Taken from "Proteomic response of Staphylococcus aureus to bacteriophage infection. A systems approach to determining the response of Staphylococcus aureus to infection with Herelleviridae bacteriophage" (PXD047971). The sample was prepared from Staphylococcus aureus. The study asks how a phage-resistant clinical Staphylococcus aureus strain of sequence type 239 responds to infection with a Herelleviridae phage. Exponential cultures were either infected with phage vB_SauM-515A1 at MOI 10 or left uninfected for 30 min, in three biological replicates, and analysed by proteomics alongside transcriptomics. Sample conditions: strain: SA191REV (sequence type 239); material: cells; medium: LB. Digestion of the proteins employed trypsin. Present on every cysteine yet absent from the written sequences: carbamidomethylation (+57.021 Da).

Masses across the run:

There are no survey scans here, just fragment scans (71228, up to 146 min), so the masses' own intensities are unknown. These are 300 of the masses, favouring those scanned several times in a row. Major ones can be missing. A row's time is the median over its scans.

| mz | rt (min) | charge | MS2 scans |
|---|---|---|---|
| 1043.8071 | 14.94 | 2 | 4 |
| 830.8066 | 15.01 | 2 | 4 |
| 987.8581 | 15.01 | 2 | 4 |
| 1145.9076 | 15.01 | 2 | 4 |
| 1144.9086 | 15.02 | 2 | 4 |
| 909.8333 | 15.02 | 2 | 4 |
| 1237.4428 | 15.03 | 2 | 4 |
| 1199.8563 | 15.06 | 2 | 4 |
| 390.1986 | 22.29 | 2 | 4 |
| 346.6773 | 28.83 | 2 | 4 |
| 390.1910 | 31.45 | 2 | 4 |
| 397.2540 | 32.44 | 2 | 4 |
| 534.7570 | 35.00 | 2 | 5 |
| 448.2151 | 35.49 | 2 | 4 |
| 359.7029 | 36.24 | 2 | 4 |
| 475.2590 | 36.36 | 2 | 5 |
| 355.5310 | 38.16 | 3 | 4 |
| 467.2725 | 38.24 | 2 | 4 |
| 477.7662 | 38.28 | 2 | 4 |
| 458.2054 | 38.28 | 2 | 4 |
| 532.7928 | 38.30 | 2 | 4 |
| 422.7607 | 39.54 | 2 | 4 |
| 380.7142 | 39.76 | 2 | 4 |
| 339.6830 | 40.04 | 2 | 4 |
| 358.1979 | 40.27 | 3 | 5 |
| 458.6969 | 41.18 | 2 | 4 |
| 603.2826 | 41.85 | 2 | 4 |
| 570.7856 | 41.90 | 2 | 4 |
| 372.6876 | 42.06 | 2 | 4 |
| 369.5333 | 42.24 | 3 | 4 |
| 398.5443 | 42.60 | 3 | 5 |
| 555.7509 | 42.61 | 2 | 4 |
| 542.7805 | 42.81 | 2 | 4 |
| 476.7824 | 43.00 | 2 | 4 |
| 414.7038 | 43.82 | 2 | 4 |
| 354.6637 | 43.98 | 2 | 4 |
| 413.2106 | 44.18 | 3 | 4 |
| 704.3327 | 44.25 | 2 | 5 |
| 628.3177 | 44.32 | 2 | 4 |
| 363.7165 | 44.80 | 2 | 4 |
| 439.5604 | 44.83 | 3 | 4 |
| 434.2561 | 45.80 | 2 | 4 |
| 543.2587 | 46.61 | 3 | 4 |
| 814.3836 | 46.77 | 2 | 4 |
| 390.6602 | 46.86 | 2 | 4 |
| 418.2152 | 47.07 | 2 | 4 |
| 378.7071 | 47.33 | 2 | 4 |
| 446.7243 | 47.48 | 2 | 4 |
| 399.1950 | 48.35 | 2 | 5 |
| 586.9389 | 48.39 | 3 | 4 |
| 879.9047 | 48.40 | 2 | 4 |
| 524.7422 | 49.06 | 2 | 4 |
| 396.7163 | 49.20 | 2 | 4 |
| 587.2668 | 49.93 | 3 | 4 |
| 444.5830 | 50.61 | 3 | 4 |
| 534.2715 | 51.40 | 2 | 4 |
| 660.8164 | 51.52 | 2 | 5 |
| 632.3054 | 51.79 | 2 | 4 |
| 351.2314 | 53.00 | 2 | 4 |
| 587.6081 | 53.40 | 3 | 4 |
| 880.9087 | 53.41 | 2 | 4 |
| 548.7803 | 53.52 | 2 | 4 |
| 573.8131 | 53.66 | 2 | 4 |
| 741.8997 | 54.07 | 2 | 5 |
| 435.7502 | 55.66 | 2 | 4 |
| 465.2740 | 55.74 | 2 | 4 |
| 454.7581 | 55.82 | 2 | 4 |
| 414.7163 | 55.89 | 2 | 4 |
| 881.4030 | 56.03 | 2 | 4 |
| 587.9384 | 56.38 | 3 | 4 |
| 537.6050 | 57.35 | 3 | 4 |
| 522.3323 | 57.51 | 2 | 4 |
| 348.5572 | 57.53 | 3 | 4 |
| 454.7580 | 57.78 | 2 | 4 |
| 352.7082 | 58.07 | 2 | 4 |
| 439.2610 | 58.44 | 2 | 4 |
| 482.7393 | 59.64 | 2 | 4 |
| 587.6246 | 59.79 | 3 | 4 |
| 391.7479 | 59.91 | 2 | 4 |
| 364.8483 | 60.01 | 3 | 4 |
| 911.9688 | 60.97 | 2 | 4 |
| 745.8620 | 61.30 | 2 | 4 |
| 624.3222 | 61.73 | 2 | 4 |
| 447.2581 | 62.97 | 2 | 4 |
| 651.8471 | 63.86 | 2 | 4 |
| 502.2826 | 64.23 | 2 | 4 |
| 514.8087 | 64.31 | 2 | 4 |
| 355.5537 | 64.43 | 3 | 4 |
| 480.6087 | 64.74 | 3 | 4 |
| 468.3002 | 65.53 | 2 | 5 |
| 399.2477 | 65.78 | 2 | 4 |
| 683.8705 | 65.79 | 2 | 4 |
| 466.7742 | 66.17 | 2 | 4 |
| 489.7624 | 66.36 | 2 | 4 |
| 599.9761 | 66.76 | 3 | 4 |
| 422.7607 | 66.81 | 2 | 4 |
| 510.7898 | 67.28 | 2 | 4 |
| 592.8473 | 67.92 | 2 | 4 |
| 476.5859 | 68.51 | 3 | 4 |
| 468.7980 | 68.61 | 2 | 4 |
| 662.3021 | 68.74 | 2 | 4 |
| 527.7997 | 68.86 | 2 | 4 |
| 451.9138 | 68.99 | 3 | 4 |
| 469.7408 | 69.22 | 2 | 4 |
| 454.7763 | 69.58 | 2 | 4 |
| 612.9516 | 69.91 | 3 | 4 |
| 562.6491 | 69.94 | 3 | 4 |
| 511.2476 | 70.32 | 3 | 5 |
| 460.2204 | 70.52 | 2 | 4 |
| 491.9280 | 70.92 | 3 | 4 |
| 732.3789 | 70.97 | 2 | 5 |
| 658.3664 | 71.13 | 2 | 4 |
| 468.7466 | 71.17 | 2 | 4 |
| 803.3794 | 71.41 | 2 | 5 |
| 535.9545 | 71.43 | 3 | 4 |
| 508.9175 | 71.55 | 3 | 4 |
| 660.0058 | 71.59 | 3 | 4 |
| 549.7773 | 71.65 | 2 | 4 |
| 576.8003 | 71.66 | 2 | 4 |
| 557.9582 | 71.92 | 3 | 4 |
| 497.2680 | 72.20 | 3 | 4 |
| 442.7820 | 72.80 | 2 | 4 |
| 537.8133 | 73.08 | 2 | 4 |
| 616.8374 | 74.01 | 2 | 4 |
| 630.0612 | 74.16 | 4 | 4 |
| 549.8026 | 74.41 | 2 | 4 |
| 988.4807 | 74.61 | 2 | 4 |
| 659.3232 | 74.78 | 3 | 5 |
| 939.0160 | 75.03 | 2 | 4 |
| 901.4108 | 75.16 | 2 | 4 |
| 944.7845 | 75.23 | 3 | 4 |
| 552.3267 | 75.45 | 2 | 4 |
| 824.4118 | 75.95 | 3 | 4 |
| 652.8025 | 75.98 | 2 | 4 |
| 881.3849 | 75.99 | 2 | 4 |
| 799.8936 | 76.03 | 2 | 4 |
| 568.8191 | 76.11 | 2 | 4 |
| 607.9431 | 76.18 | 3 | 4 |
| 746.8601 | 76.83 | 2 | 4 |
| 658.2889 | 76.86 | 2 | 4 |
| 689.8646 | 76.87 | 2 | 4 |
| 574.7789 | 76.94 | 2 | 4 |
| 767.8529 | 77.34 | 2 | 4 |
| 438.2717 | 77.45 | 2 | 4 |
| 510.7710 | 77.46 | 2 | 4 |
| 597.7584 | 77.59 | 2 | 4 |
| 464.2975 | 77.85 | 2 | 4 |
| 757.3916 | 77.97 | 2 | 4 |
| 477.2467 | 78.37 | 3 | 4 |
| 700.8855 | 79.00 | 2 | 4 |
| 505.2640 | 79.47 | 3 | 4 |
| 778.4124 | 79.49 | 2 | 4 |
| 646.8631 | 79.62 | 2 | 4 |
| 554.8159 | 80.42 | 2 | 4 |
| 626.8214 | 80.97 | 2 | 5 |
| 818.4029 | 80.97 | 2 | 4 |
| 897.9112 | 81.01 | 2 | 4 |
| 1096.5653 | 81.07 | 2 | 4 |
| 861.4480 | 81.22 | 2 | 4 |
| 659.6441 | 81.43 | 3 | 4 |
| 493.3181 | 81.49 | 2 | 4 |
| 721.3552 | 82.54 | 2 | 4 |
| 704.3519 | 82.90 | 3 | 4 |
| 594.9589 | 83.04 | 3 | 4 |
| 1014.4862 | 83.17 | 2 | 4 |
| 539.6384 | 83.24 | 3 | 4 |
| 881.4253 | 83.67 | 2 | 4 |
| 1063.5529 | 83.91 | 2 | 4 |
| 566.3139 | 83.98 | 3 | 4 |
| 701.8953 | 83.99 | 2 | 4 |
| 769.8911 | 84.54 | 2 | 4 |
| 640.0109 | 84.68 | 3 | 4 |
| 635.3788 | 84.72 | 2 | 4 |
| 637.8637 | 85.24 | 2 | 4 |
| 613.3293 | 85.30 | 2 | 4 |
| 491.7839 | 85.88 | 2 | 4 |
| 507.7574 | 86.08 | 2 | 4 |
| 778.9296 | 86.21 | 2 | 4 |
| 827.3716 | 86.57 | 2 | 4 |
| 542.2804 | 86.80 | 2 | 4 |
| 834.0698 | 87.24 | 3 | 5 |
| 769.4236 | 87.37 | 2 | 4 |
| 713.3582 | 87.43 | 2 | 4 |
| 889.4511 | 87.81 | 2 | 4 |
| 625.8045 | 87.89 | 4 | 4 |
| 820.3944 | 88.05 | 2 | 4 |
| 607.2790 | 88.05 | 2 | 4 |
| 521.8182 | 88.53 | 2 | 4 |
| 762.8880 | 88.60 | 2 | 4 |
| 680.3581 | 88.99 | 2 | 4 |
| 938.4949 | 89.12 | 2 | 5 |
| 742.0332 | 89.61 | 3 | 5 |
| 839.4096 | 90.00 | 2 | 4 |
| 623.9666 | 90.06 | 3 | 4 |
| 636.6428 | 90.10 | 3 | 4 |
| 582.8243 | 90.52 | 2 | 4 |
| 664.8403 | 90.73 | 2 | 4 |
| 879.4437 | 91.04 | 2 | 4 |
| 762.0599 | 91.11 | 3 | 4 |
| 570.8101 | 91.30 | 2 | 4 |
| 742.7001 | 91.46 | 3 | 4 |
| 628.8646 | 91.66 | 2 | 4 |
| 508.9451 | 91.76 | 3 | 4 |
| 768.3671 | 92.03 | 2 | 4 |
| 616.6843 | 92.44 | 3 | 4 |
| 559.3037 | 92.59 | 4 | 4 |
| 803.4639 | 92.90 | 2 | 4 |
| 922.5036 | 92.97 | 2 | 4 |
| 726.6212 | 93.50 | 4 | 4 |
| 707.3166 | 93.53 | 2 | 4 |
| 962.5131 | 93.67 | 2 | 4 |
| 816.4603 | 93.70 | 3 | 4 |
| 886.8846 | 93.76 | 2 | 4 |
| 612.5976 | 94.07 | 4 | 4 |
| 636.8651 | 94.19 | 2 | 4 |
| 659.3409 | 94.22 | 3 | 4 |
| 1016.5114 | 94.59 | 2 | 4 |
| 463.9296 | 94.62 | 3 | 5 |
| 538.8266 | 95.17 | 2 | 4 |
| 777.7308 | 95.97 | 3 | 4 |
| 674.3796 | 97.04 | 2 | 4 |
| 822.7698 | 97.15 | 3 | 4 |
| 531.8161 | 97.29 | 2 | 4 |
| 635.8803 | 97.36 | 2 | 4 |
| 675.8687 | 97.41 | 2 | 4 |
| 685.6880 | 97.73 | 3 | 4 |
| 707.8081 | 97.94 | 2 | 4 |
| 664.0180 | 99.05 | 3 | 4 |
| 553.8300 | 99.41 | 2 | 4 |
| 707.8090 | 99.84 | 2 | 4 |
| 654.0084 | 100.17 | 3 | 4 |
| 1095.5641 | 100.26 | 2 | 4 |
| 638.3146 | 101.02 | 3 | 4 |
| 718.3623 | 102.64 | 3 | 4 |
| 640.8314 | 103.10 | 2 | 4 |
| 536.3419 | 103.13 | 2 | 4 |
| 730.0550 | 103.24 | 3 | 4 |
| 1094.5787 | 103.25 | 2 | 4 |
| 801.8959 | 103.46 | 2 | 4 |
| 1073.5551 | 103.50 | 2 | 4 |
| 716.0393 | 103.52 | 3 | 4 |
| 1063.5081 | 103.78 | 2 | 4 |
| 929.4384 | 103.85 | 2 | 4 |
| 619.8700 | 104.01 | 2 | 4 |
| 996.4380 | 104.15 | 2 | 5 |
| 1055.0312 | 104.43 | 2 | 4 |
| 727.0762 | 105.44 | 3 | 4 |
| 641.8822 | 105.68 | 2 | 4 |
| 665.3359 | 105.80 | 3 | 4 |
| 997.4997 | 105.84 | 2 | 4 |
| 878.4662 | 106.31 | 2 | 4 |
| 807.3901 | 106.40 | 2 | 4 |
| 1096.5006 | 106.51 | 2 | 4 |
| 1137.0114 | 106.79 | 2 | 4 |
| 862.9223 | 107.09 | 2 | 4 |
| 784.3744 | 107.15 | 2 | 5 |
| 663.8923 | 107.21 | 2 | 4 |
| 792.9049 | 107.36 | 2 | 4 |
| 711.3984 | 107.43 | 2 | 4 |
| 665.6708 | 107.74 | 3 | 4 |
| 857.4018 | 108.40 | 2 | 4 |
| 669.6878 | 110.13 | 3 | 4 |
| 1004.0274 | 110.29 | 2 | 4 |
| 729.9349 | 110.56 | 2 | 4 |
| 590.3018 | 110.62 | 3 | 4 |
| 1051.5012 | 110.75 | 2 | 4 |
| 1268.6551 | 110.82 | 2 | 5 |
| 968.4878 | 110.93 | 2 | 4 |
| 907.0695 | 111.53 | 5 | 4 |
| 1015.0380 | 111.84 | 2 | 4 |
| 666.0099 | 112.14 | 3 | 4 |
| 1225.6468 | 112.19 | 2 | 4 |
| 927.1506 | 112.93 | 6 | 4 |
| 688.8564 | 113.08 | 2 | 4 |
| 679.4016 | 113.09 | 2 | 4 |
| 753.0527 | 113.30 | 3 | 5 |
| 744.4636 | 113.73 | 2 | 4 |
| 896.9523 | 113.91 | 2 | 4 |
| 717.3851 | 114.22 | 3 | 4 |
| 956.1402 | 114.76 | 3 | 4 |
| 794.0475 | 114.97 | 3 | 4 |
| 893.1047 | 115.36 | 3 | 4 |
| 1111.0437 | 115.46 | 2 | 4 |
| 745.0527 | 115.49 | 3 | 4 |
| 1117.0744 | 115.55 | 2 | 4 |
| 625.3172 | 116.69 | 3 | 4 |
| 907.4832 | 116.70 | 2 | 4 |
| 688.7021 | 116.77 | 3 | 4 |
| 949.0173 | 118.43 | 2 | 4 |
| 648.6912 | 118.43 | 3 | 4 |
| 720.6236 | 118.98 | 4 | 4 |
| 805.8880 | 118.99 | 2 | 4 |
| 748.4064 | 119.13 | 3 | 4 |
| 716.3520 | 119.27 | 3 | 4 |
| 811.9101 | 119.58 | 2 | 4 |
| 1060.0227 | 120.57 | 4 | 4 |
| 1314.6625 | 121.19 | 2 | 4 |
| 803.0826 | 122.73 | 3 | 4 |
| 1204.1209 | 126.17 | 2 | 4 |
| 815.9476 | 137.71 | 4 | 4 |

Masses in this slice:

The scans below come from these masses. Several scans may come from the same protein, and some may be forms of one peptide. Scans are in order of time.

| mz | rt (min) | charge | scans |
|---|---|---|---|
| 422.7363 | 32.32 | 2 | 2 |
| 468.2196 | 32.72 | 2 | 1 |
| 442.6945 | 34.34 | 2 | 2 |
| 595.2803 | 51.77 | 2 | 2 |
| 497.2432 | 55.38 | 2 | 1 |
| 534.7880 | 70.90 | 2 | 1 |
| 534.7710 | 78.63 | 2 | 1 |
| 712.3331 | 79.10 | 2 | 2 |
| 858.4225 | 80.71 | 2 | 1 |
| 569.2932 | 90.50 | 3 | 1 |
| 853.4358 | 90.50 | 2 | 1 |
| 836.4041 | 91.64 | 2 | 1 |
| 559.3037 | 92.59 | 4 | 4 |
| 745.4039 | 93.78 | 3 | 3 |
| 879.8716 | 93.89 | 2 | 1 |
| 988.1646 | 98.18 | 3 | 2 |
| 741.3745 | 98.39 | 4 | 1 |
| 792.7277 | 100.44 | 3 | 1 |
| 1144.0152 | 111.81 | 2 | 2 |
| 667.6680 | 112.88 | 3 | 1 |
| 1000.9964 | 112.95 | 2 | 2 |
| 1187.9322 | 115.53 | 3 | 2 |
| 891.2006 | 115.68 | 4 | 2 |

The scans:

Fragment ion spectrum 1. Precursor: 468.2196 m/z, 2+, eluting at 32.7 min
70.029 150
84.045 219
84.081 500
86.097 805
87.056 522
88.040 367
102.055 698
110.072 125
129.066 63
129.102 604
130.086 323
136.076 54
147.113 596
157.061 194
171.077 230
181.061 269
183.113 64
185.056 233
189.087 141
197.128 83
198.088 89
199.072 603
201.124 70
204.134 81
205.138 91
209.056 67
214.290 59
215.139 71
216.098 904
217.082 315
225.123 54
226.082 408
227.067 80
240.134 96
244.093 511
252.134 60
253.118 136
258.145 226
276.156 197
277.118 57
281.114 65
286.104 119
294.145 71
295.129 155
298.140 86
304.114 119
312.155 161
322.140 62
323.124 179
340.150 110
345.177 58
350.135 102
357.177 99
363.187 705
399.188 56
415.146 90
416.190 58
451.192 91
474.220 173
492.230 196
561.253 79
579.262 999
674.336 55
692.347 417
Leading candidate: NELSESEK
Confidence in the match: confident, 99%
Protein: ribonucleoside-diphosphate reductase (nrdF1, A0A8G2MA01)
Annotated peaks:
147.113 y1
276.156 y2
363.187 y3
492.230 y4
579.262 y5
692.347 y6
244.093 b2
357.177 b3
129.102 y1-H2O
130.086 y1-NH3
258.145 y2-H2O
345.177 y3-H2O
474.220 y4-H2O
561.253 y5-H2O
674.336 y6-H2O
226.082 b2-H2O
227.067 b2-NH3
340.150 b3-NH3
87.056 a1
216.098 a2
183.113 internal LS-H2O
189.087 internal SE-CO
199.072 internal SE-H2O
201.124 internal LS
217.082 internal SE
286.104 internal SES-H2O
304.114 internal SES
84.045 imm E-H2O
84.081 imm K-NH3
86.097 imm L/I
102.055 imm E

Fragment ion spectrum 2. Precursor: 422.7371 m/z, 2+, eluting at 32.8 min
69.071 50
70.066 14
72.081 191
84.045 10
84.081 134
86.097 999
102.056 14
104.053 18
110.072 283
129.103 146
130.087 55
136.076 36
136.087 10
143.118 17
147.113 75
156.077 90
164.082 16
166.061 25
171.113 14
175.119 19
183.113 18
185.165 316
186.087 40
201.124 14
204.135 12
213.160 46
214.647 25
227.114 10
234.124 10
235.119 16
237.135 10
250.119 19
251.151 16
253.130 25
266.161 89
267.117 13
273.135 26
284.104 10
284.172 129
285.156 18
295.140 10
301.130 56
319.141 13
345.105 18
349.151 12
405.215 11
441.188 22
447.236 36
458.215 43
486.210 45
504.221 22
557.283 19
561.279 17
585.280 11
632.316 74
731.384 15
Leading candidate: IVANYHK
Confidence in the match: confident, 99%
Protein: ribonucleoside-diphosphate reductase (nrdF1, A0A8G2MA01)
Annotated peaks:
147.113 y1
284.172 y2
447.236 y3
561.279 y4
632.316 y5
731.384 y6
213.160 b2
129.103 y1-H2O
130.087 y1-NH3
266.161 y2-H2O
185.165 a2
143.118 internal VA-CO
171.113 internal VA
186.087 internal AN
273.135 internal YH-CO
285.156 internal VAN
301.130 internal YH
349.151 internal ANY
486.210 internal ANYH
72.081 imm V
84.081 imm K-NH3
86.097 imm L/I
110.072 imm H
136.076 imm Y

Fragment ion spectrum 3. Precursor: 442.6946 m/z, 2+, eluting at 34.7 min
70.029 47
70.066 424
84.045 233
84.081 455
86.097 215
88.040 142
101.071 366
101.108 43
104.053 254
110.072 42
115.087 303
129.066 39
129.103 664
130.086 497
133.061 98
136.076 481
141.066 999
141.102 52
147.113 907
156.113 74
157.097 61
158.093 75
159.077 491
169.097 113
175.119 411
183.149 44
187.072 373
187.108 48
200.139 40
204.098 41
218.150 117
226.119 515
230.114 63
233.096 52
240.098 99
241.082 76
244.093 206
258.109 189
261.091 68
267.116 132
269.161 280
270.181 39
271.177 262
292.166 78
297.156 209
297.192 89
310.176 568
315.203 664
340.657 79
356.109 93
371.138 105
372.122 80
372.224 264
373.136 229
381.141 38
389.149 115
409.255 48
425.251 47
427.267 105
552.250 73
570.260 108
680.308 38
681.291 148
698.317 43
Leading candidate: ADQEMYK
Confidence in the match: confident, 98%
Protein: ribonucleoside-diphosphate reductase (nrdF1, A0A8G2MA01)
Annotated peaks:
147.113 y1
310.176 y2
570.260 y4
698.317 y5
187.072 b2
129.103 y1-H2O
130.086 y1-NH3
292.166 y2-H2O
552.250 y4-H2O
680.308 y5-H2O
681.291 y5-NH3
340.657 y5-H2O(2+)
159.077 a2
371.138 internal QEM-H2O
373.136 internal DQE
389.149 internal QEM
84.045 imm E-H2O
84.081 imm K-NH3
88.040 imm D
101.071 imm Q
101.108 imm K
104.053 imm M
136.076 imm Y

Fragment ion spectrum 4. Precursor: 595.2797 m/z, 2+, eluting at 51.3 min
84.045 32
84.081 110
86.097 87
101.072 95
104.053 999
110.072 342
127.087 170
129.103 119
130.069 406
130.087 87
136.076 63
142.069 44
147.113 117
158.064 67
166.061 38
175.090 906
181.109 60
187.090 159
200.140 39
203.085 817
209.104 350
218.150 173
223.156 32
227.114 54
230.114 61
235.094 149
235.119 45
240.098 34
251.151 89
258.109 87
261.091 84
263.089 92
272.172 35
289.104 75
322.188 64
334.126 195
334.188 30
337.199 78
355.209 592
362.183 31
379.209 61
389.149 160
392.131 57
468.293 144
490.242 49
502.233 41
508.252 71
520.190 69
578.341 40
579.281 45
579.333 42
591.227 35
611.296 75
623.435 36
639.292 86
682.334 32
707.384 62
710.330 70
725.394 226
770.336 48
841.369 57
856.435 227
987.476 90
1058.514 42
Leading candidate: MAMMEQIHAK
Confidence in the match: confident, 99%
Protein: ribonucleoside-diphosphate reductase (nrdF1, A0A8G2MA01)
Annotated peaks:
147.113 y1
218.150 y2
355.209 y3
468.293 y4
725.394 y6
856.435 y7
987.476 y8
1058.514 y9
203.085 b2
334.126 b3
129.103 y1-H2O
130.087 y1-NH3
200.140 y2-H2O
337.199 y3-H2O
707.384 y6-H2O
175.090 a2
181.109 internal HA-CO
209.104 internal HA
223.156 internal IH-CO
230.114 internal EQ-CO
235.094 internal MM-CO
240.098 internal EQ-H2O
251.151 internal IH
258.109 internal EQ
261.091 internal ME
263.089 internal MM
322.188 internal IHA
379.209 internal QIH
389.149 internal MEQ
392.131 internal MME
502.233 internal MEQI
508.252 internal EQIH
520.190 internal MMEQ
84.045 imm E-H2O
84.081 imm K-NH3
86.097 imm L/I
101.072 imm Q
104.053 imm M
110.072 imm H

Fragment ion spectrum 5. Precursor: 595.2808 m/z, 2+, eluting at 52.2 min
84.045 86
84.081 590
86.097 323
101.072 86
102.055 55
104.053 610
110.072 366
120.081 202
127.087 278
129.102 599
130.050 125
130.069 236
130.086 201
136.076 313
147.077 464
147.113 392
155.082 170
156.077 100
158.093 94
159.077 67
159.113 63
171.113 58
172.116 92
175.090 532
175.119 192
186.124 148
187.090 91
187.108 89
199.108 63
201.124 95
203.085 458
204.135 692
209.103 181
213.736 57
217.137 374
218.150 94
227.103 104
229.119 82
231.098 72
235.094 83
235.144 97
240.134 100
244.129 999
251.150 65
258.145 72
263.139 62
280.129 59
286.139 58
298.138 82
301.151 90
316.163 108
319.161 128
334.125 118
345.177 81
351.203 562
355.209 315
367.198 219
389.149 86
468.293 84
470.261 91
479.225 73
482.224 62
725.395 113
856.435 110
Same precursor as scan 4. Recurring here: that scan's b2, b3, y1, y2, y3, y4, y6 and y7.
Leading candidate: MAMMEQIHAK
Confidence in the match: confident, 99%
Protein: ribonucleoside-diphosphate reductase (nrdF1, A0A8G2MA01)
Annotated peaks:
147.113 y1
218.150 y2
355.209 y3
468.293 y4
725.395 y6
856.435 y7
203.085 b2
334.125 b3
129.102 y1-H2O
130.086 y1-NH3
201.124 y2-NH3
175.090 a2
389.149 internal MEQ
84.045 imm E-H2O
84.081 imm K-NH3
86.097 imm L/I
101.072 imm Q
102.055 imm E
104.053 imm M
110.072 imm H

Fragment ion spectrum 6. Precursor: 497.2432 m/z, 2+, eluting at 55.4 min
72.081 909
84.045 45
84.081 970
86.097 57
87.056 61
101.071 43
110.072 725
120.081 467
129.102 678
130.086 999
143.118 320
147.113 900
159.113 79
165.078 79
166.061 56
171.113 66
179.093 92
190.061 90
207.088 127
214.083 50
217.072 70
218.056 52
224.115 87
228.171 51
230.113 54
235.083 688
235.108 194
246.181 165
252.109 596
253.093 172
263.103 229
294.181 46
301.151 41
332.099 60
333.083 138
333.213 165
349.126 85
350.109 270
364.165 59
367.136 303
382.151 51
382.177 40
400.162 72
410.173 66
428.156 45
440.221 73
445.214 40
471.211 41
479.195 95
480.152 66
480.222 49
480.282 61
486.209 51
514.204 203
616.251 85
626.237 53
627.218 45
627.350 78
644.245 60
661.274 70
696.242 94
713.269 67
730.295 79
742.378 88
Leading candidate: NHDFFSVK
Confidence in the match: confident, 99%
Protein: ribonucleoside-diphosphate reductase (nrdF1, A0A8G2MA01)
Annotated peaks:
147.113 y1
246.181 y2
333.213 y3
480.282 y4
627.350 y5
742.378 y6
440.221 y7(2+)
252.109 b2
367.136 b3
514.204 b4
661.274 b5
129.102 y1-H2O
130.086 y1-NH3
228.171 y2-H2O
235.083 b2-NH3
349.126 b3-H2O
350.109 b3-NH3
644.245 b5-NH3
730.295 b6-H2O
87.056 a1
224.115 a2
486.209 a4
235.108 internal FS
253.093 internal HD
263.103 internal DF
364.165 internal FFS-H2O
382.177 internal FFS
400.162 internal HDF
410.173 internal DFF
72.081 imm V
84.081 imm K-NH3
110.072 imm H
120.081 imm F

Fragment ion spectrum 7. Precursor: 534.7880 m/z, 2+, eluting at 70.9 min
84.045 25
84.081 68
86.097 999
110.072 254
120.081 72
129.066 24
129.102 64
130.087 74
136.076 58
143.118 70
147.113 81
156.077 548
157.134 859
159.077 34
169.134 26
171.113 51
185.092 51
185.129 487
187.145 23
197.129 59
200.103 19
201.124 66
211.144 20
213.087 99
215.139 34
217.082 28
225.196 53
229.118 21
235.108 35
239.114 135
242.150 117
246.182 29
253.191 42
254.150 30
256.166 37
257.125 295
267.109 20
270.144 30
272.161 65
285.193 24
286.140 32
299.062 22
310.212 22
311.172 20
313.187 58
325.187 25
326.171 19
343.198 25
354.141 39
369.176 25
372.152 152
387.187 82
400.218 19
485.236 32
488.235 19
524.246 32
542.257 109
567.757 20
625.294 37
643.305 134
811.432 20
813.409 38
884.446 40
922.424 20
Leading candidate: ALAGLTGLDTH
Confidence in the match: confident, 99%
Protein: ribonucleoside-diphosphate reductase (nrdF1, A0A8G2MA01)
Annotated peaks:
156.077 y1
257.125 y2
372.152 y3
485.236 y4
542.257 y5
643.305 y6
813.409 y8
884.446 y9
185.129 b2
256.166 b3
313.187 b4
239.114 y2-H2O
354.141 y3-H2O
524.246 y5-H2O
625.294 y6-H2O
157.134 a2
285.193 a4
129.066 internal AG
143.118 internal GL-CO
159.077 internal TG
171.113 internal GL
187.145 internal LT-CO
197.129 internal LT-H2O
201.124 internal LD-CO
215.139 internal LT
217.082 internal DT
229.118 internal LD
242.150 internal LAG
254.150 internal GLT-H2O
272.161 internal GLT
286.140 internal GLD
343.198 internal AGLT
387.187 internal TGLD
86.097 imm L/I
110.072 imm H

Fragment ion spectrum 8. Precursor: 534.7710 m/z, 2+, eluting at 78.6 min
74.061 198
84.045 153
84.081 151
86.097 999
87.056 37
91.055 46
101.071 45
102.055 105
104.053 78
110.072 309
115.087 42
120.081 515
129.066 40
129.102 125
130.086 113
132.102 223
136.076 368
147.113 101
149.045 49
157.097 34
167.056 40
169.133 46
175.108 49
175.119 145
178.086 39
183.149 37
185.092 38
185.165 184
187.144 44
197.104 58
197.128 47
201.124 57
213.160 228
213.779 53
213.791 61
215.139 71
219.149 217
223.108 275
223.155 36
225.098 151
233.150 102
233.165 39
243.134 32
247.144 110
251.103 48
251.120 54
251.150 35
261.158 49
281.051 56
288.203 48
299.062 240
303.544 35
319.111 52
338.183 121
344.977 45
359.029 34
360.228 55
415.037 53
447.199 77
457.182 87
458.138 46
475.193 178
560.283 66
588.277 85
Leading candidate: SYSHIFTTL
Confidence in the match: leaning, 65%
Protein: ribonucleoside-diphosphate reductase (nrdF1, A0A8G2MA01), if the peptide is right
Annotated peaks:
132.102 y1
233.150 y2
251.103 b2
475.193 b4
588.277 b5
215.139 y2-H2O
457.182 b4-H2O
223.108 a2
447.199 a4
560.283 a5
197.104 internal SH-CO
223.155 internal HI-CO
225.098 internal SH
233.165 internal IF-CO
251.150 internal HI
261.158 internal IF
338.183 internal SHI
74.061 imm T
86.097 imm L/I
110.072 imm H
120.081 imm F
136.076 imm Y

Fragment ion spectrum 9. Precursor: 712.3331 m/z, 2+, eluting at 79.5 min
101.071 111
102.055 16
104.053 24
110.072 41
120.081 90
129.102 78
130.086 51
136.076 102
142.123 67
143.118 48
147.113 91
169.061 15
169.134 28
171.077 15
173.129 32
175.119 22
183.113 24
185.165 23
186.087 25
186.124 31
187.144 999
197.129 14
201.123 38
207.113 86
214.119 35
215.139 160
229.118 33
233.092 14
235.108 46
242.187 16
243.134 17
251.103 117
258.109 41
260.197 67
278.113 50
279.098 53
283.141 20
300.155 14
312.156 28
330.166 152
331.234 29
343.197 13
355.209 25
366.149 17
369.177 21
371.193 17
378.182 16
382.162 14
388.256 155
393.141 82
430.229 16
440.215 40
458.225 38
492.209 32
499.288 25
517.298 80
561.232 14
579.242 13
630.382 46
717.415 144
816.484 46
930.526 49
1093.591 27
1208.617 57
Leading candidate: no peptide assigned

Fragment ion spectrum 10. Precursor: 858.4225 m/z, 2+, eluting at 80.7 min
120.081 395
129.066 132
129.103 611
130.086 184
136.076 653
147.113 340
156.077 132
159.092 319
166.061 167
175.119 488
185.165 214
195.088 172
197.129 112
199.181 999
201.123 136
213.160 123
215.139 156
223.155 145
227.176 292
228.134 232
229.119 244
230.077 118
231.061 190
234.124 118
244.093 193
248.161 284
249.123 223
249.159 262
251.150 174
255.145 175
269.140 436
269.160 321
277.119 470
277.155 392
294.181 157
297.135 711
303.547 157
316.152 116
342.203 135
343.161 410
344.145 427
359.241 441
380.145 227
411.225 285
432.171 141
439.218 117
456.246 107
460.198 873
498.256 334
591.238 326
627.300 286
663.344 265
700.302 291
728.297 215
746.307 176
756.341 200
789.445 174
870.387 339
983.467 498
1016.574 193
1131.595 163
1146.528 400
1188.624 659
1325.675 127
Leading candidate: LLN(deam)DLYLNEESYTK
Confidence in the match: fairly confident, 95%
Protein: ribonucleoside-diphosphate reductase (nrdF1, A0A8G2MA01)
Annotated peaks:
147.113 y1
248.161 y2
411.225 y3
498.256 y4
627.300 y5
756.341 y6
870.387 y7
983.467 y8
1146.528 y9
227.176 b2
342.203 b3
129.103 y1-H2O
130.086 y1-NH3
439.218 b4-H2O
199.181 a2
344.145 internal LN(deam)D
380.145 internal ESY
136.076 imm Y

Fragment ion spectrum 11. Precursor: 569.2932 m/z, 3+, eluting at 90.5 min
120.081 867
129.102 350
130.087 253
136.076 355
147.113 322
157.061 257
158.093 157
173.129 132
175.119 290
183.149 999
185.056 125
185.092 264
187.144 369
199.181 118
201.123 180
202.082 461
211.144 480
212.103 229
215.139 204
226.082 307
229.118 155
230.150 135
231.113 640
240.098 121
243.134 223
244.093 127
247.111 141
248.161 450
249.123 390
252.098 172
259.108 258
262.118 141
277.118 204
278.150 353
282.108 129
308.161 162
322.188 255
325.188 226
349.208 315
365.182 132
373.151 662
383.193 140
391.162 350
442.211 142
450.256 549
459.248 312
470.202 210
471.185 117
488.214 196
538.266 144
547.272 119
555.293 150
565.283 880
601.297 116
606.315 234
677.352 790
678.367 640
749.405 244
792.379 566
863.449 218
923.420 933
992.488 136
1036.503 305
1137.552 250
Leading candidate: EFNPIIENALDTTTK
Confidence in the match: confident, 99%
Protein: ribonucleoside-diphosphate reductase (nrdF1, A0A8G2MA01)
Annotated peaks:
147.113 y1
248.161 y2
349.208 y3
450.256 y4
565.283 y5
678.367 y6
749.405 y7
863.449 y8
992.488 y9
277.118 b2
391.162 b3
488.214 b4
601.297 b5
129.102 y1-H2O
130.087 y1-NH3
230.150 y2-H2O
547.272 y5-H2O
259.108 b2-H2O
373.151 b3-H2O
470.202 b4-H2O
471.185 b4-NH3
249.123 a2
325.188 internal NPI
120.081 imm F

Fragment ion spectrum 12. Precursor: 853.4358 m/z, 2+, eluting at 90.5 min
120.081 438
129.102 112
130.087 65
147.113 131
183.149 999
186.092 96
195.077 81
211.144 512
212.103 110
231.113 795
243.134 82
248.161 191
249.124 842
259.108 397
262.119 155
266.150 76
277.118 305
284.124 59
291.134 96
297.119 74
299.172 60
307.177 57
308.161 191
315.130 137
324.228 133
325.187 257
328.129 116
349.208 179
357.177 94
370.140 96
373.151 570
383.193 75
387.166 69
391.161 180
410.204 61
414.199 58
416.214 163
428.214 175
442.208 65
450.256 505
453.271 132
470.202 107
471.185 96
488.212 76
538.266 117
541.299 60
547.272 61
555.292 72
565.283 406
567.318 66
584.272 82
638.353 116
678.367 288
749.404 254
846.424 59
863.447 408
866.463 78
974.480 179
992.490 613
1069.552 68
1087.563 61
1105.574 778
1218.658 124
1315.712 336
The same neutral mass as scan 11, in a different charge state and at about the same time. The peaks in common include that scan's y2, y3, y4, y5, y6, y7, y8 and y9.
Leading candidate: EFNPIIENALDTTTK
Confidence in the match: confident, 99%
Protein: ribonucleoside-diphosphate reductase (nrdF1, A0A8G2MA01)
Annotated peaks:
147.113 y1
248.161 y2
349.208 y3
450.256 y4
565.283 y5
678.367 y6
749.404 y7
863.447 y8
992.490 y9
1105.574 y10
1218.658 y11
1315.712 y12
277.118 b2
391.161 b3
488.212 b4
129.102 y1-H2O
130.087 y1-NH3
547.272 y5-H2O
846.424 y8-NH3
974.480 y9-H2O
1087.563 y10-H2O
259.108 b2-H2O
373.151 b3-H2O
470.202 b4-H2O
471.185 b4-NH3
584.272 b5-NH3
249.124 a2
183.149 internal PI-CO
211.144 internal PI
212.103 internal NP
243.134 internal IE
262.119 internal FN
297.119 internal ENA-H2O
299.172 internal NAL
315.130 internal ENA
324.228 internal PII
325.187 internal NPI
357.177 internal IEN
414.199 internal NALD
428.214 internal IENA
453.271 internal PIIE
567.318 internal PIIEN
638.353 internal PIIENA
120.081 imm F

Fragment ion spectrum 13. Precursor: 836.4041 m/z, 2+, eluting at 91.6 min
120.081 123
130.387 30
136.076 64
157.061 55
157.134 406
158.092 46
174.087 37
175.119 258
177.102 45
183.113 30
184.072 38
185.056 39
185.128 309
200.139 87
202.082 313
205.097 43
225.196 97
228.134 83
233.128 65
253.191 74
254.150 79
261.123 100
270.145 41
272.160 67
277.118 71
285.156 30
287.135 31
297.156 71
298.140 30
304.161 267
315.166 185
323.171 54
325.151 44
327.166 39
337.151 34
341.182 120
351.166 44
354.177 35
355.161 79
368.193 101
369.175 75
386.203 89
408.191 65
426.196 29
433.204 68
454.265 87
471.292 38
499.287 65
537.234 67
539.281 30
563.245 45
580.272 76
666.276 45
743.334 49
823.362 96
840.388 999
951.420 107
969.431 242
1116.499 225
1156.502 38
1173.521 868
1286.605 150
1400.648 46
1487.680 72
Leading candidate: ALSNLGFEPYFEER
Confidence in the match: confident, 99%
Protein: ribonucleoside-diphosphate reductase (nrdF1, A0A8G2MA01)
Annotated peaks:
175.119 y1
304.161 y2
433.204 y3
580.272 y4
743.334 y5
840.388 y6
969.431 y7
1116.499 y8
1173.521 y9
1286.605 y10
1400.648 y11
1487.680 y12
185.128 b2
272.160 b3
386.203 b4
499.287 b5
158.092 y1-NH3
287.135 y2-NH3
563.245 y4-NH3
823.362 y6-NH3
951.420 y7-H2O
1156.502 y9-NH3
254.150 b3-H2O
368.193 b4-H2O
369.175 b4-NH3
539.281 b6-NH3
157.134 a2
471.292 a5
174.087 internal SN-CO
177.102 internal GF-CO
184.072 internal SN-H2O
200.139 internal NL-CO
202.082 internal SN
205.097 internal GF
228.134 internal NL
233.128 internal PY-CO
261.123 internal PY
277.118 internal FE
285.156 internal NLG
297.156 internal LSN-H2O
315.166 internal LSN
408.191 internal PYF
537.234 internal FEPY
666.276 internal PYFEE
120.081 imm F
136.076 imm Y

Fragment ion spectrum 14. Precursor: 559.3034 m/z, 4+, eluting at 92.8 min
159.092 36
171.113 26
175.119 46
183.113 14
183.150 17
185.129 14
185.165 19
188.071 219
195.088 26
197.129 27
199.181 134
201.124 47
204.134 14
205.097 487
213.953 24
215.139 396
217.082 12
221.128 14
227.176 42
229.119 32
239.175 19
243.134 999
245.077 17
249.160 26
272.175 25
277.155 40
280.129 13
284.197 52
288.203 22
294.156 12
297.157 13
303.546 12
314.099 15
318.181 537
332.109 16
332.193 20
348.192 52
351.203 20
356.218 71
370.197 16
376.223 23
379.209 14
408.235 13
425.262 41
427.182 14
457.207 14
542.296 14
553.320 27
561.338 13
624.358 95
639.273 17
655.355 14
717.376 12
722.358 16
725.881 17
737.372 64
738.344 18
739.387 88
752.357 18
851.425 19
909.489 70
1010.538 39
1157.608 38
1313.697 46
Leading candidate: ILLDESIHGVFTGLDAQHLR
Confidence in the match: confident, 99%
Protein: ribonucleoside-diphosphate reductase (nrdF1, A0A8G2MA01)
Annotated peaks:
175.119 y1
288.203 y2
425.262 y3
553.320 y4
624.358 y5
739.387 y6
370.197 y6(2+)
909.489 y8
1010.538 y9
1157.608 y10
1313.697 y12
725.881 y13(2+)
227.176 b2
408.235 y3-NH3
722.358 y6-NH3
199.181 a2

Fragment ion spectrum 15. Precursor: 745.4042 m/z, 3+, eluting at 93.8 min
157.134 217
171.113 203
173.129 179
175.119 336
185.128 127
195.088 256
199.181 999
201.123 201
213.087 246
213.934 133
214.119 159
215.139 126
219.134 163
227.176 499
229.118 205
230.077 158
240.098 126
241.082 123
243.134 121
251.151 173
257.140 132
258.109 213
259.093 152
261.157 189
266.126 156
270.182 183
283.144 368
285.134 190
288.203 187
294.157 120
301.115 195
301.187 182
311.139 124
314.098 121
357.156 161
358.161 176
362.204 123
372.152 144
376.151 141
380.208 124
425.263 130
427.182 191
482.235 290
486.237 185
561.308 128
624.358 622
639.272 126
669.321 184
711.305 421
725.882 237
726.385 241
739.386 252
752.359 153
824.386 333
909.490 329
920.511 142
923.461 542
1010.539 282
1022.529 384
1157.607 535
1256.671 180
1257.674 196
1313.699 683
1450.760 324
Same neutral mass as scan 14, in a different charge state. Recurring here: that scan's y3, y5, y6, y8, y9, y10, y12 and y13(2+).
Leading candidate: ILLDESIHGVFTGLDAQHLR
Confidence in the match: confident, 99%
Protein: ribonucleoside-diphosphate reductase (nrdF1, A0A8G2MA01)
Annotated peaks:
175.119 y1
288.203 y2
425.263 y3
624.358 y5
739.386 y6
909.490 y8
1010.539 y9
1157.607 y10
1256.671 y11
1313.699 y12
1450.760 y13
725.882 y13(2+)
227.176 b2
199.181 a2
294.157 internal HGV
358.161 internal LDE
726.385 y13(2+) iso1
1257.674 y11 iso1

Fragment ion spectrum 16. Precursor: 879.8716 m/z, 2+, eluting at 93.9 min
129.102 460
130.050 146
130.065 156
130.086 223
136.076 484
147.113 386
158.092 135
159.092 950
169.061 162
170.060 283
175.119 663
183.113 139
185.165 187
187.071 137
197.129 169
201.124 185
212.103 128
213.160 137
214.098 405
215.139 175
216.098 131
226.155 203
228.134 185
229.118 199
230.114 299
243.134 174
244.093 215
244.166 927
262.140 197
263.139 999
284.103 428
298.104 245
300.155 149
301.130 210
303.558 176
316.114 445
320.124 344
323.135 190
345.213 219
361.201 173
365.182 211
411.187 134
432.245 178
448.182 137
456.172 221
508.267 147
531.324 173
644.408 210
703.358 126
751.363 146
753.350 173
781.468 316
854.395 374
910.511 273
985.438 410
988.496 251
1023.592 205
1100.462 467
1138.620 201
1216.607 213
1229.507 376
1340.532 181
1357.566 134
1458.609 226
Leading candidate: WNTQEDMTNMFWR
Confidence in the match: confident, 99%
Protein: ribonucleoside-diphosphate reductase (nrdF1, A0A8G2MA01)
Annotated peaks:
175.119 y1
361.201 y2
508.267 y3
753.350 y5
854.395 y6
985.438 y7
1100.462 y8
1229.507 y9
1357.566 y10
1458.609 y11
301.130 b2
158.092 y1-NH3
1340.532 y10-NH3
284.103 b2-NH3
159.092 imm W

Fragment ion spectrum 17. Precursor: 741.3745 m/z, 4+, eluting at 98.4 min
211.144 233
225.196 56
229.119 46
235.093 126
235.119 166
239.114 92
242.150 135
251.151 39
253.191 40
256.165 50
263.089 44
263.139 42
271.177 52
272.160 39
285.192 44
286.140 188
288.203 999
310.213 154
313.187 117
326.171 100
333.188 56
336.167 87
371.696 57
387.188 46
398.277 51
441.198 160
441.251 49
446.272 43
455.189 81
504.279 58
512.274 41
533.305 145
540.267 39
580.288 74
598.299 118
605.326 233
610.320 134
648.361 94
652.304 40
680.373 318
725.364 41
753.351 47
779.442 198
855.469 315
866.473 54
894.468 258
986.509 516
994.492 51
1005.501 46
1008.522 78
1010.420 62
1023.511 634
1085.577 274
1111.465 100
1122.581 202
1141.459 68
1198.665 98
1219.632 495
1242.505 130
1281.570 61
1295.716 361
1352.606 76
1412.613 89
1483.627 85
Leading candidate: ALAGLTGLDTHQADDGMPLVMLHTTDLR
Confidence in the match: fairly confident, 90%
Protein: ribonucleoside-diphosphate reductase (nrdF1, A0A8G2MA01)
Annotated peaks:
288.203 y2
504.279 y4
605.326 y5
371.696 y6(2+)
855.469 y7
986.509 y8
1085.577 y9
1198.665 y10
1295.716 y11
648.361 y11(2+)
256.165 b3
313.187 b4
271.177 y2-NH3
725.364 y6-NH3
285.192 a4
242.150 internal LAG
272.160 internal GLT
286.140 internal GLD
310.213 internal PLV
387.188 internal TGLD
441.251 internal MPLV
455.189 internal HTTD

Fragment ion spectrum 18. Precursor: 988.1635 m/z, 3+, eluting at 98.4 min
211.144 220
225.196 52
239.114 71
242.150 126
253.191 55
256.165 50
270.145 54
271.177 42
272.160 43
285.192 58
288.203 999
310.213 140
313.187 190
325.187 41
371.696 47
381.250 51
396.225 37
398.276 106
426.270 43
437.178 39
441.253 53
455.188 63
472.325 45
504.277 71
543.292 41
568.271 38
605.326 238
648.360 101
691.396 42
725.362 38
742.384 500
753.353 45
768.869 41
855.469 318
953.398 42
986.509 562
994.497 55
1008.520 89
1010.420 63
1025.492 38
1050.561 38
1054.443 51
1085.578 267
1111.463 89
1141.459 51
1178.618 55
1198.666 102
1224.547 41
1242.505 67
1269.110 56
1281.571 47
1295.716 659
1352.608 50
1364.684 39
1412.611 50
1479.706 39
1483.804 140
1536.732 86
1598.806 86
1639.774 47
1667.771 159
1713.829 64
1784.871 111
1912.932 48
The same neutral mass as scan 17, at another charge and at about the same time. Shared peaks include scan 17's y5, y6(2+), y7, y8, y9, y10, y11 and y11(2+).
Leading candidate: ALAGLTGLDTHQADDGMPLVMLHTTDLR
Confidence in the match: confident, 99%
Protein: ribonucleoside-diphosphate reductase (nrdF1, A0A8G2MA01)
Annotated peaks:
288.203 y2
504.277 y4
605.326 y5
742.384 y6
371.696 y6(2+)
855.469 y7
986.509 y8
1085.578 y9
543.292 y9(2+)
1198.666 y10
1295.716 y11
648.360 y11(2+)
1598.806 y14
1713.829 y15
1784.871 y16
1912.932 y17
1025.492 y18(2+)
1269.110 y23(2+)
256.165 b3
313.187 b4
426.270 b5
1050.561 b11
1178.618 b12
1364.684 b14
1479.706 b15
1536.732 b16
768.869 b16(2+)
1667.771 b17
271.177 y2-NH3
725.362 y6-NH3
285.192 a4
398.276 a5
1639.774 a17
211.144 internal PL
239.114 internal TH
242.150 internal LAG
272.160 internal GLT
310.213 internal PLV
441.253 internal MPLV
455.188 internal HTTD
691.396 internal PLVMLH

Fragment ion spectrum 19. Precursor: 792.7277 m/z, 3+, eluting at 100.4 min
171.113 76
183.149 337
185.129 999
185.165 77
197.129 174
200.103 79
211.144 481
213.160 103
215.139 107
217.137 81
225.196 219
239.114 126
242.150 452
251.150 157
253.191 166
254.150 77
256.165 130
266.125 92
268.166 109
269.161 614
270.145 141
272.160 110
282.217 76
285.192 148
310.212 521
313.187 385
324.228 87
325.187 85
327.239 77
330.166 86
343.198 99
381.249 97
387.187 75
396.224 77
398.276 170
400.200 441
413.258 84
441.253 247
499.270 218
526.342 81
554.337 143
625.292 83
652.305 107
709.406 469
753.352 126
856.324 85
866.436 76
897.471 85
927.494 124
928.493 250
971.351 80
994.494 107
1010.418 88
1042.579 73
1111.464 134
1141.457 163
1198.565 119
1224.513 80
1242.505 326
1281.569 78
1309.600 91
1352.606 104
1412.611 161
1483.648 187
Compared with scan 18, this peptide measures about 586.31 Da lighter. Shared peaks include scan 18's b3 and b4. Shifted by that mass: scan 18's y7 to 269.161 (y2 here), y8 to 400.200 (y3 here), y9 to 499.270 (y4 here), y11 to 709.406 (y6 here), y16 to 1198.565 (y11 here).
Leading candidate: ALAGLTGLDTHQADDGMPLVMLH
Confidence in the match: fairly confident, 90%
Protein: ribonucleoside-diphosphate reductase (nrdF1, A0A8G2MA01)
Annotated peaks:
269.161 y2
400.200 y3
499.270 y4
709.406 y6
897.471 y8
1198.565 y11
185.129 b2
256.165 b3
313.187 b4
251.150 y2-H2O
1309.600 y12-NH3
285.192 a4
242.150 internal LAG
254.150 internal GLT-H2O
272.160 internal GLT
310.212 internal PLV
330.166 internal LDT
343.198 internal AGLT
387.187 internal TGLD
441.253 internal MPLV
554.337 internal PLVML

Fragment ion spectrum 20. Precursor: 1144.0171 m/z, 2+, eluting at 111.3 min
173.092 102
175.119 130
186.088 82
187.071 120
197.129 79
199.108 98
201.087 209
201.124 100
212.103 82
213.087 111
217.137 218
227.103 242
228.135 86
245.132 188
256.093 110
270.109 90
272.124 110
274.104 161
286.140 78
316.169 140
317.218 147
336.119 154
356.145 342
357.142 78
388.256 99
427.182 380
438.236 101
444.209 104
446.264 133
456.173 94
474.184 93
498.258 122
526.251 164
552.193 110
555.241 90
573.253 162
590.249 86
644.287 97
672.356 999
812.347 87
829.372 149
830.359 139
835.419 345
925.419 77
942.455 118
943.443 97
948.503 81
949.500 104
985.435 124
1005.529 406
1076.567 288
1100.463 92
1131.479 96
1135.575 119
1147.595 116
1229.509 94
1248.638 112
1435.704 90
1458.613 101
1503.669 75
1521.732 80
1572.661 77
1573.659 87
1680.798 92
Relative to scan 16, this peptide measures about 528.29 Da heavier. Recurring here: that scan's y1, y7, y8, y9 and y11.
Leading candidate: MIAVNWNTQEDMTNMFWR
Confidence in the match: fairly confident, 90%
Protein: ribonucleoside-diphosphate reductase (nrdF1, A0A8G2MA01)
Annotated peaks:
175.119 y1
985.435 y7
1100.463 y8
1229.509 y9
1458.613 y11
1572.661 y12
245.132 b2
316.169 b3
217.137 a2
1573.659 y12 iso1

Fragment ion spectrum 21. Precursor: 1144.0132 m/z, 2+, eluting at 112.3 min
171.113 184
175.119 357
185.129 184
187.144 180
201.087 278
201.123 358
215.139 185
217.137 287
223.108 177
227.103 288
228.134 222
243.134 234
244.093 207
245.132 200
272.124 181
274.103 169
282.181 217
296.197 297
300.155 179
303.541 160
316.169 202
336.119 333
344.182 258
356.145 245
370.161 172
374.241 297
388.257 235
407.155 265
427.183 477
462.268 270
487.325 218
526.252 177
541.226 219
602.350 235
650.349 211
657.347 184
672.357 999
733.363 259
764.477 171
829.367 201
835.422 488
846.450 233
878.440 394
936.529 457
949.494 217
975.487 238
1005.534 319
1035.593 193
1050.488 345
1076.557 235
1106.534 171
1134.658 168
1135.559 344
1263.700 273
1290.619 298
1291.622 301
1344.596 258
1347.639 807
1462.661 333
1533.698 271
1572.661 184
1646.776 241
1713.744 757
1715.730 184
Same precursor as scan 20. Shared peaks include that scan's b2, b3, y1 and y12.
Leading candidate: MIAVNWNTQEDMTNMFWR
Confidence in the match: tentative, 60%
Protein: ribonucleoside-diphosphate reductase (nrdF1, A0A8G2MA01), if the peptide is right
Annotated peaks:
175.119 y1
1572.661 y12
245.132 b2
316.169 b3
217.137 a2

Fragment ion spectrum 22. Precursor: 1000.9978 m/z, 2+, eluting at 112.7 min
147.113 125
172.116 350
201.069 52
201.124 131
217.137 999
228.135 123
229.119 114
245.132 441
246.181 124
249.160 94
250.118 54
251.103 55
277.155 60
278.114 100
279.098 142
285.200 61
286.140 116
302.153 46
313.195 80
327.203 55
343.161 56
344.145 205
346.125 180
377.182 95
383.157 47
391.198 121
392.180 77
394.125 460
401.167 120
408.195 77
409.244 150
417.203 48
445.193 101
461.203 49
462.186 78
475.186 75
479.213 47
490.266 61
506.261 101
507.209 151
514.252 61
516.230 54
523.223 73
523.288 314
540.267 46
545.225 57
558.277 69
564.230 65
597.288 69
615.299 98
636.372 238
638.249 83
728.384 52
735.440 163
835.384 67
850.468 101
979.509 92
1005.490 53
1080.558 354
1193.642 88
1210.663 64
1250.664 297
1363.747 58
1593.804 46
Leading candidate: MLYDDLGITEDVLNYVK
Confidence in the match: confident, 99%
Protein: ribonucleoside-diphosphate reductase (nrdF1, A0A8G2MA01)
Annotated peaks:
147.113 y1
246.181 y2
409.244 y3
523.288 y4
636.372 y5
735.440 y6
850.468 y7
979.509 y8
1080.558 y9
1193.642 y10
1250.664 y11
1363.747 y12
1593.804 y14
245.132 b2
408.195 b3
523.223 b4
638.249 b5
506.261 y4-NH3
217.137 a2
201.124 internal DL-CO
228.135 internal LN
229.119 internal DL
249.160 internal LY-CO
250.118 internal NY-CO
251.103 internal YD-CO
277.155 internal LY
278.114 internal NY
279.098 internal YD
286.140 internal DLG
327.203 internal VLN
344.145 internal DDL
346.125 internal TED
377.182 internal NYV
391.198 internal LNY
392.180 internal LYD
394.125 internal YDD
401.167 internal DDLG
445.193 internal TEDV
490.266 internal VLNY
507.209 internal LYDD

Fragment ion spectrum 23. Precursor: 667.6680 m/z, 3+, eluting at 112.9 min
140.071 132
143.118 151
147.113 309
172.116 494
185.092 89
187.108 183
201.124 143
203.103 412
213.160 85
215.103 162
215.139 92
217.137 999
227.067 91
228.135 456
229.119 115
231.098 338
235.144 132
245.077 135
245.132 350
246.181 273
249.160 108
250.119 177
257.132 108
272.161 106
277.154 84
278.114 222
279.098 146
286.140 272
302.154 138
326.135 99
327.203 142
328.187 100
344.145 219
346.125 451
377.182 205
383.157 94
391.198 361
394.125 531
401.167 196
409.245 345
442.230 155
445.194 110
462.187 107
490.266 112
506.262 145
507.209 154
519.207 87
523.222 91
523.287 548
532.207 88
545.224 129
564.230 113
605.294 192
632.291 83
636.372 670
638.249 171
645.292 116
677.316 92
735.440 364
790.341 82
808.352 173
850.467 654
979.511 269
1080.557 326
Same neutral mass as scan 22, at another charge and at about the same time. Recurring here: scan 22's y2, y3, y4, y5, y6, y7, y8 and y9.
Leading candidate: MLYDDLGITEDVLNYVK
Confidence in the match: confident, 99%
Protein: ribonucleoside-diphosphate reductase (nrdF1, A0A8G2MA01)
Annotated peaks:
147.113 y1
246.181 y2
409.245 y3
523.287 y4
636.372 y5
735.440 y6
850.467 y7
979.511 y8
1080.557 y9
245.132 b2
523.222 b4
638.249 b5
808.352 b7
506.262 y4-NH3
790.341 b7-H2O
217.137 a2
187.108 internal DV-CO
201.124 internal DL-CO
203.103 internal TE-CO
213.160 internal VL
215.103 internal DV
215.139 internal IT
227.067 internal ED-H2O
228.135 internal LN
229.119 internal DL
231.098 internal TE
245.077 internal ED
249.160 internal LY-CO
250.119 internal NY-CO
272.161 internal GIT
277.154 internal LY
278.114 internal NY
279.098 internal YD
286.140 internal DLG
327.203 internal VLN
328.187 internal DVL
344.145 internal DDL
346.125 internal TED
377.182 internal NYV
391.198 internal LNY
394.125 internal YDD
401.167 internal DDLG
442.230 internal DVLN
445.194 internal TEDV
490.266 internal VLNY
507.209 internal LYDD

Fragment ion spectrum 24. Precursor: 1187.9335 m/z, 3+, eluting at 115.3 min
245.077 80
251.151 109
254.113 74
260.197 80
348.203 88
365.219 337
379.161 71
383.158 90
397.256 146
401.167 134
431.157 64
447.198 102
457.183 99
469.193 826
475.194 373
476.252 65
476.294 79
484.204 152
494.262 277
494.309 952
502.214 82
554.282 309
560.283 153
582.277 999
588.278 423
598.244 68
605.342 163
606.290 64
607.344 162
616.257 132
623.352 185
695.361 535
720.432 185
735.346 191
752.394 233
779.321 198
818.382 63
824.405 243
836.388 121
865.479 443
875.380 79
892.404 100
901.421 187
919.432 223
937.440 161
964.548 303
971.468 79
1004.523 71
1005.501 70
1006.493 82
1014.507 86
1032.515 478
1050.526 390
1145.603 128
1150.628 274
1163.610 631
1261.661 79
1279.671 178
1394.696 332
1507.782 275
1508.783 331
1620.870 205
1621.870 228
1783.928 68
Leading candidate: SYSHIFTTLLPSSETNYLLDEWVLEEPHLK
Confidence in the match: confident, 99%
Protein: ribonucleoside-diphosphate reductase (nrdF1, A0A8G2MA01)
Annotated peaks:
260.197 y2
397.256 y3
494.309 y4
623.352 y5
752.394 y6
865.479 y7
964.548 y8
1150.628 y9
1279.671 y10
1394.696 y11
1507.782 y12
1620.870 y13
1783.928 y14
475.194 b4
588.278 b5
735.346 b6
836.388 b7
937.440 b8
1050.526 b9
1163.610 b10
971.468 b17(2+)
605.342 y5-H2O
1261.661 y10-H2O
457.183 b4-H2O
818.382 b7-H2O
919.432 b8-H2O
1032.515 b9-H2O
1145.603 b10-H2O
447.198 a4
560.283 a5
245.077 internal DE
251.151 internal HI
348.203 internal PHL
379.161 internal TNY
401.167 internal PSSE
431.157 internal DEW
502.214 internal PSSET
616.257 internal PSSETN
1508.783 y12 iso1
1621.870 y13 iso1

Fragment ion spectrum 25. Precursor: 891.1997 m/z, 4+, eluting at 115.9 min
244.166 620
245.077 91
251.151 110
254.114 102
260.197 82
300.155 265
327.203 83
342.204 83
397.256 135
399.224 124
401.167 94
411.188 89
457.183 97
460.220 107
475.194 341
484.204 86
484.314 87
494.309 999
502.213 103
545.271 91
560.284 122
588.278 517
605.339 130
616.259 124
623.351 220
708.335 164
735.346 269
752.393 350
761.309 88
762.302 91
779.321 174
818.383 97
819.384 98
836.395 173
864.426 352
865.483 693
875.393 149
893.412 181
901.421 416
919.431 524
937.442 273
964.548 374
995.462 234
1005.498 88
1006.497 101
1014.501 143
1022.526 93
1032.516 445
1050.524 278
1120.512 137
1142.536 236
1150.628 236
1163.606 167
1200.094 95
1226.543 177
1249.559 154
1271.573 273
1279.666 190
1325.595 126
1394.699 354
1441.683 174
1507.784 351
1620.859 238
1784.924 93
The same neutral mass as scan 24, in a different charge state. The peaks in common include scan 24's y6, y7, y8, y9, y10, y11, y12 and y13.
Leading candidate: SYSHIFTTLLPSSETNYLLDEWVLEEPHLK
Confidence in the match: confident, 99%
Protein: ribonucleoside-diphosphate reductase (nrdF1, A0A8G2MA01)
Annotated peaks:
260.197 y2
397.256 y3
494.309 y4
623.351 y5
752.393 y6
865.483 y7
964.548 y8
1150.628 y9
1279.666 y10
1394.699 y11
1507.784 y12
1620.859 y13
1200.094 y20(2+)
475.194 b4
588.278 b5
735.346 b6
836.395 b7
937.442 b8
1050.524 b9
1163.606 b10
605.339 y5-H2O
457.183 b4-H2O
818.383 b7-H2O
919.431 b8-H2O
460.220 b8-H2O(2+)
1032.516 b9-H2O
560.284 a5
1022.526 a9
245.077 internal DE
251.151 internal HI
401.167 internal PSSE
502.213 internal PSSET
616.259 internal PSSETN
819.384 b7-H2O iso1
Probably co-isolated: VLEGLEFMGVYWDPK, 2+, precursor 891.94. Ions: y2 244.166, b3 342.204, b4 399.224, y4 545.271, y5 708.335, y7 864.426, y8 995.462, y9 1142.536, y10 1271.573, y12 1441.683

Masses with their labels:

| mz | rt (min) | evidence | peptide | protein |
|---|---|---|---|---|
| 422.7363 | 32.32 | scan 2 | IVANYHK | nrdF1 |
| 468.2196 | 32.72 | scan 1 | NELSESEK | nrdF1 |
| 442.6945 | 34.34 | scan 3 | ADQEMYK | nrdF1 |
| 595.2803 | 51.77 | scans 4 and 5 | MAMMEQIHAK | nrdF1 |
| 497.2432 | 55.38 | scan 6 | NHDFFSVK | nrdF1 |
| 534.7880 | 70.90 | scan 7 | ALAGLTGLDTH | nrdF1 |
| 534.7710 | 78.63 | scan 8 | SYSHIFTTL (uncertain) | nrdF1, if the peptide is right |
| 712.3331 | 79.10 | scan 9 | unknown | - |
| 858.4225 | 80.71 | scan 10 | LLN(deam)DLYLNEESYTK | nrdF1 |
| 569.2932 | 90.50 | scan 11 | EFNPIIENALDTTTK | nrdF1 |
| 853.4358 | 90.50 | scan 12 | EFNPIIENALDTTTK | nrdF1 |
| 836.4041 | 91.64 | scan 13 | ALSNLGFEPYFEER | nrdF1 |
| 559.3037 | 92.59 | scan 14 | ILLDESIHGVFTGLDAQHLR | nrdF1 |
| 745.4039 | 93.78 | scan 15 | ILLDESIHGVFTGLDAQHLR | nrdF1 |
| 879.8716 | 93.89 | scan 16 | WNTQEDMTNMFWR | nrdF1 |
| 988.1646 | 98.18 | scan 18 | ALAGLTGLDTHQADDGMPLVMLHTTDLR | nrdF1 |
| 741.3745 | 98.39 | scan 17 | ALAGLTGLDTHQADDGMPLVMLHTTDLR | nrdF1 |
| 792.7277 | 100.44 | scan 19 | ALAGLTGLDTHQADDGMPLVMLH | nrdF1 |
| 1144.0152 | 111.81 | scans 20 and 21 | MIAVNWNTQEDMTNMFWR | nrdF1 |
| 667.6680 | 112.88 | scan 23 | MLYDDLGITEDVLNYVK | nrdF1 |
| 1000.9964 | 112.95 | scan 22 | MLYDDLGITEDVLNYVK | nrdF1 |
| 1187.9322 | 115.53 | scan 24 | SYSHIFTTLLPSSETNYLLDEWVLEEPHLK | nrdF1 |
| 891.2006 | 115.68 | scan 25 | SYSHIFTTLLPSSETNYLLDEWVLEEPHLK | nrdF1 |

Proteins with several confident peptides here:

- Scans 1, 2, 3, 4, 5, 6, 7, 10, 11, 12, 13, 14, 15, 16, 17, 18, 19, 20, 22, 23, 24 and 25: 16 peptides of ribonucleoside-diphosphate reductase (nrdF1, A0A8G2MA01). These scans cover residues 1-18, 53-80, 88-127, 133-139, 191-218, 221-258 and 264-300 of its 323 residues. Scans 8 and 21 may belong here too.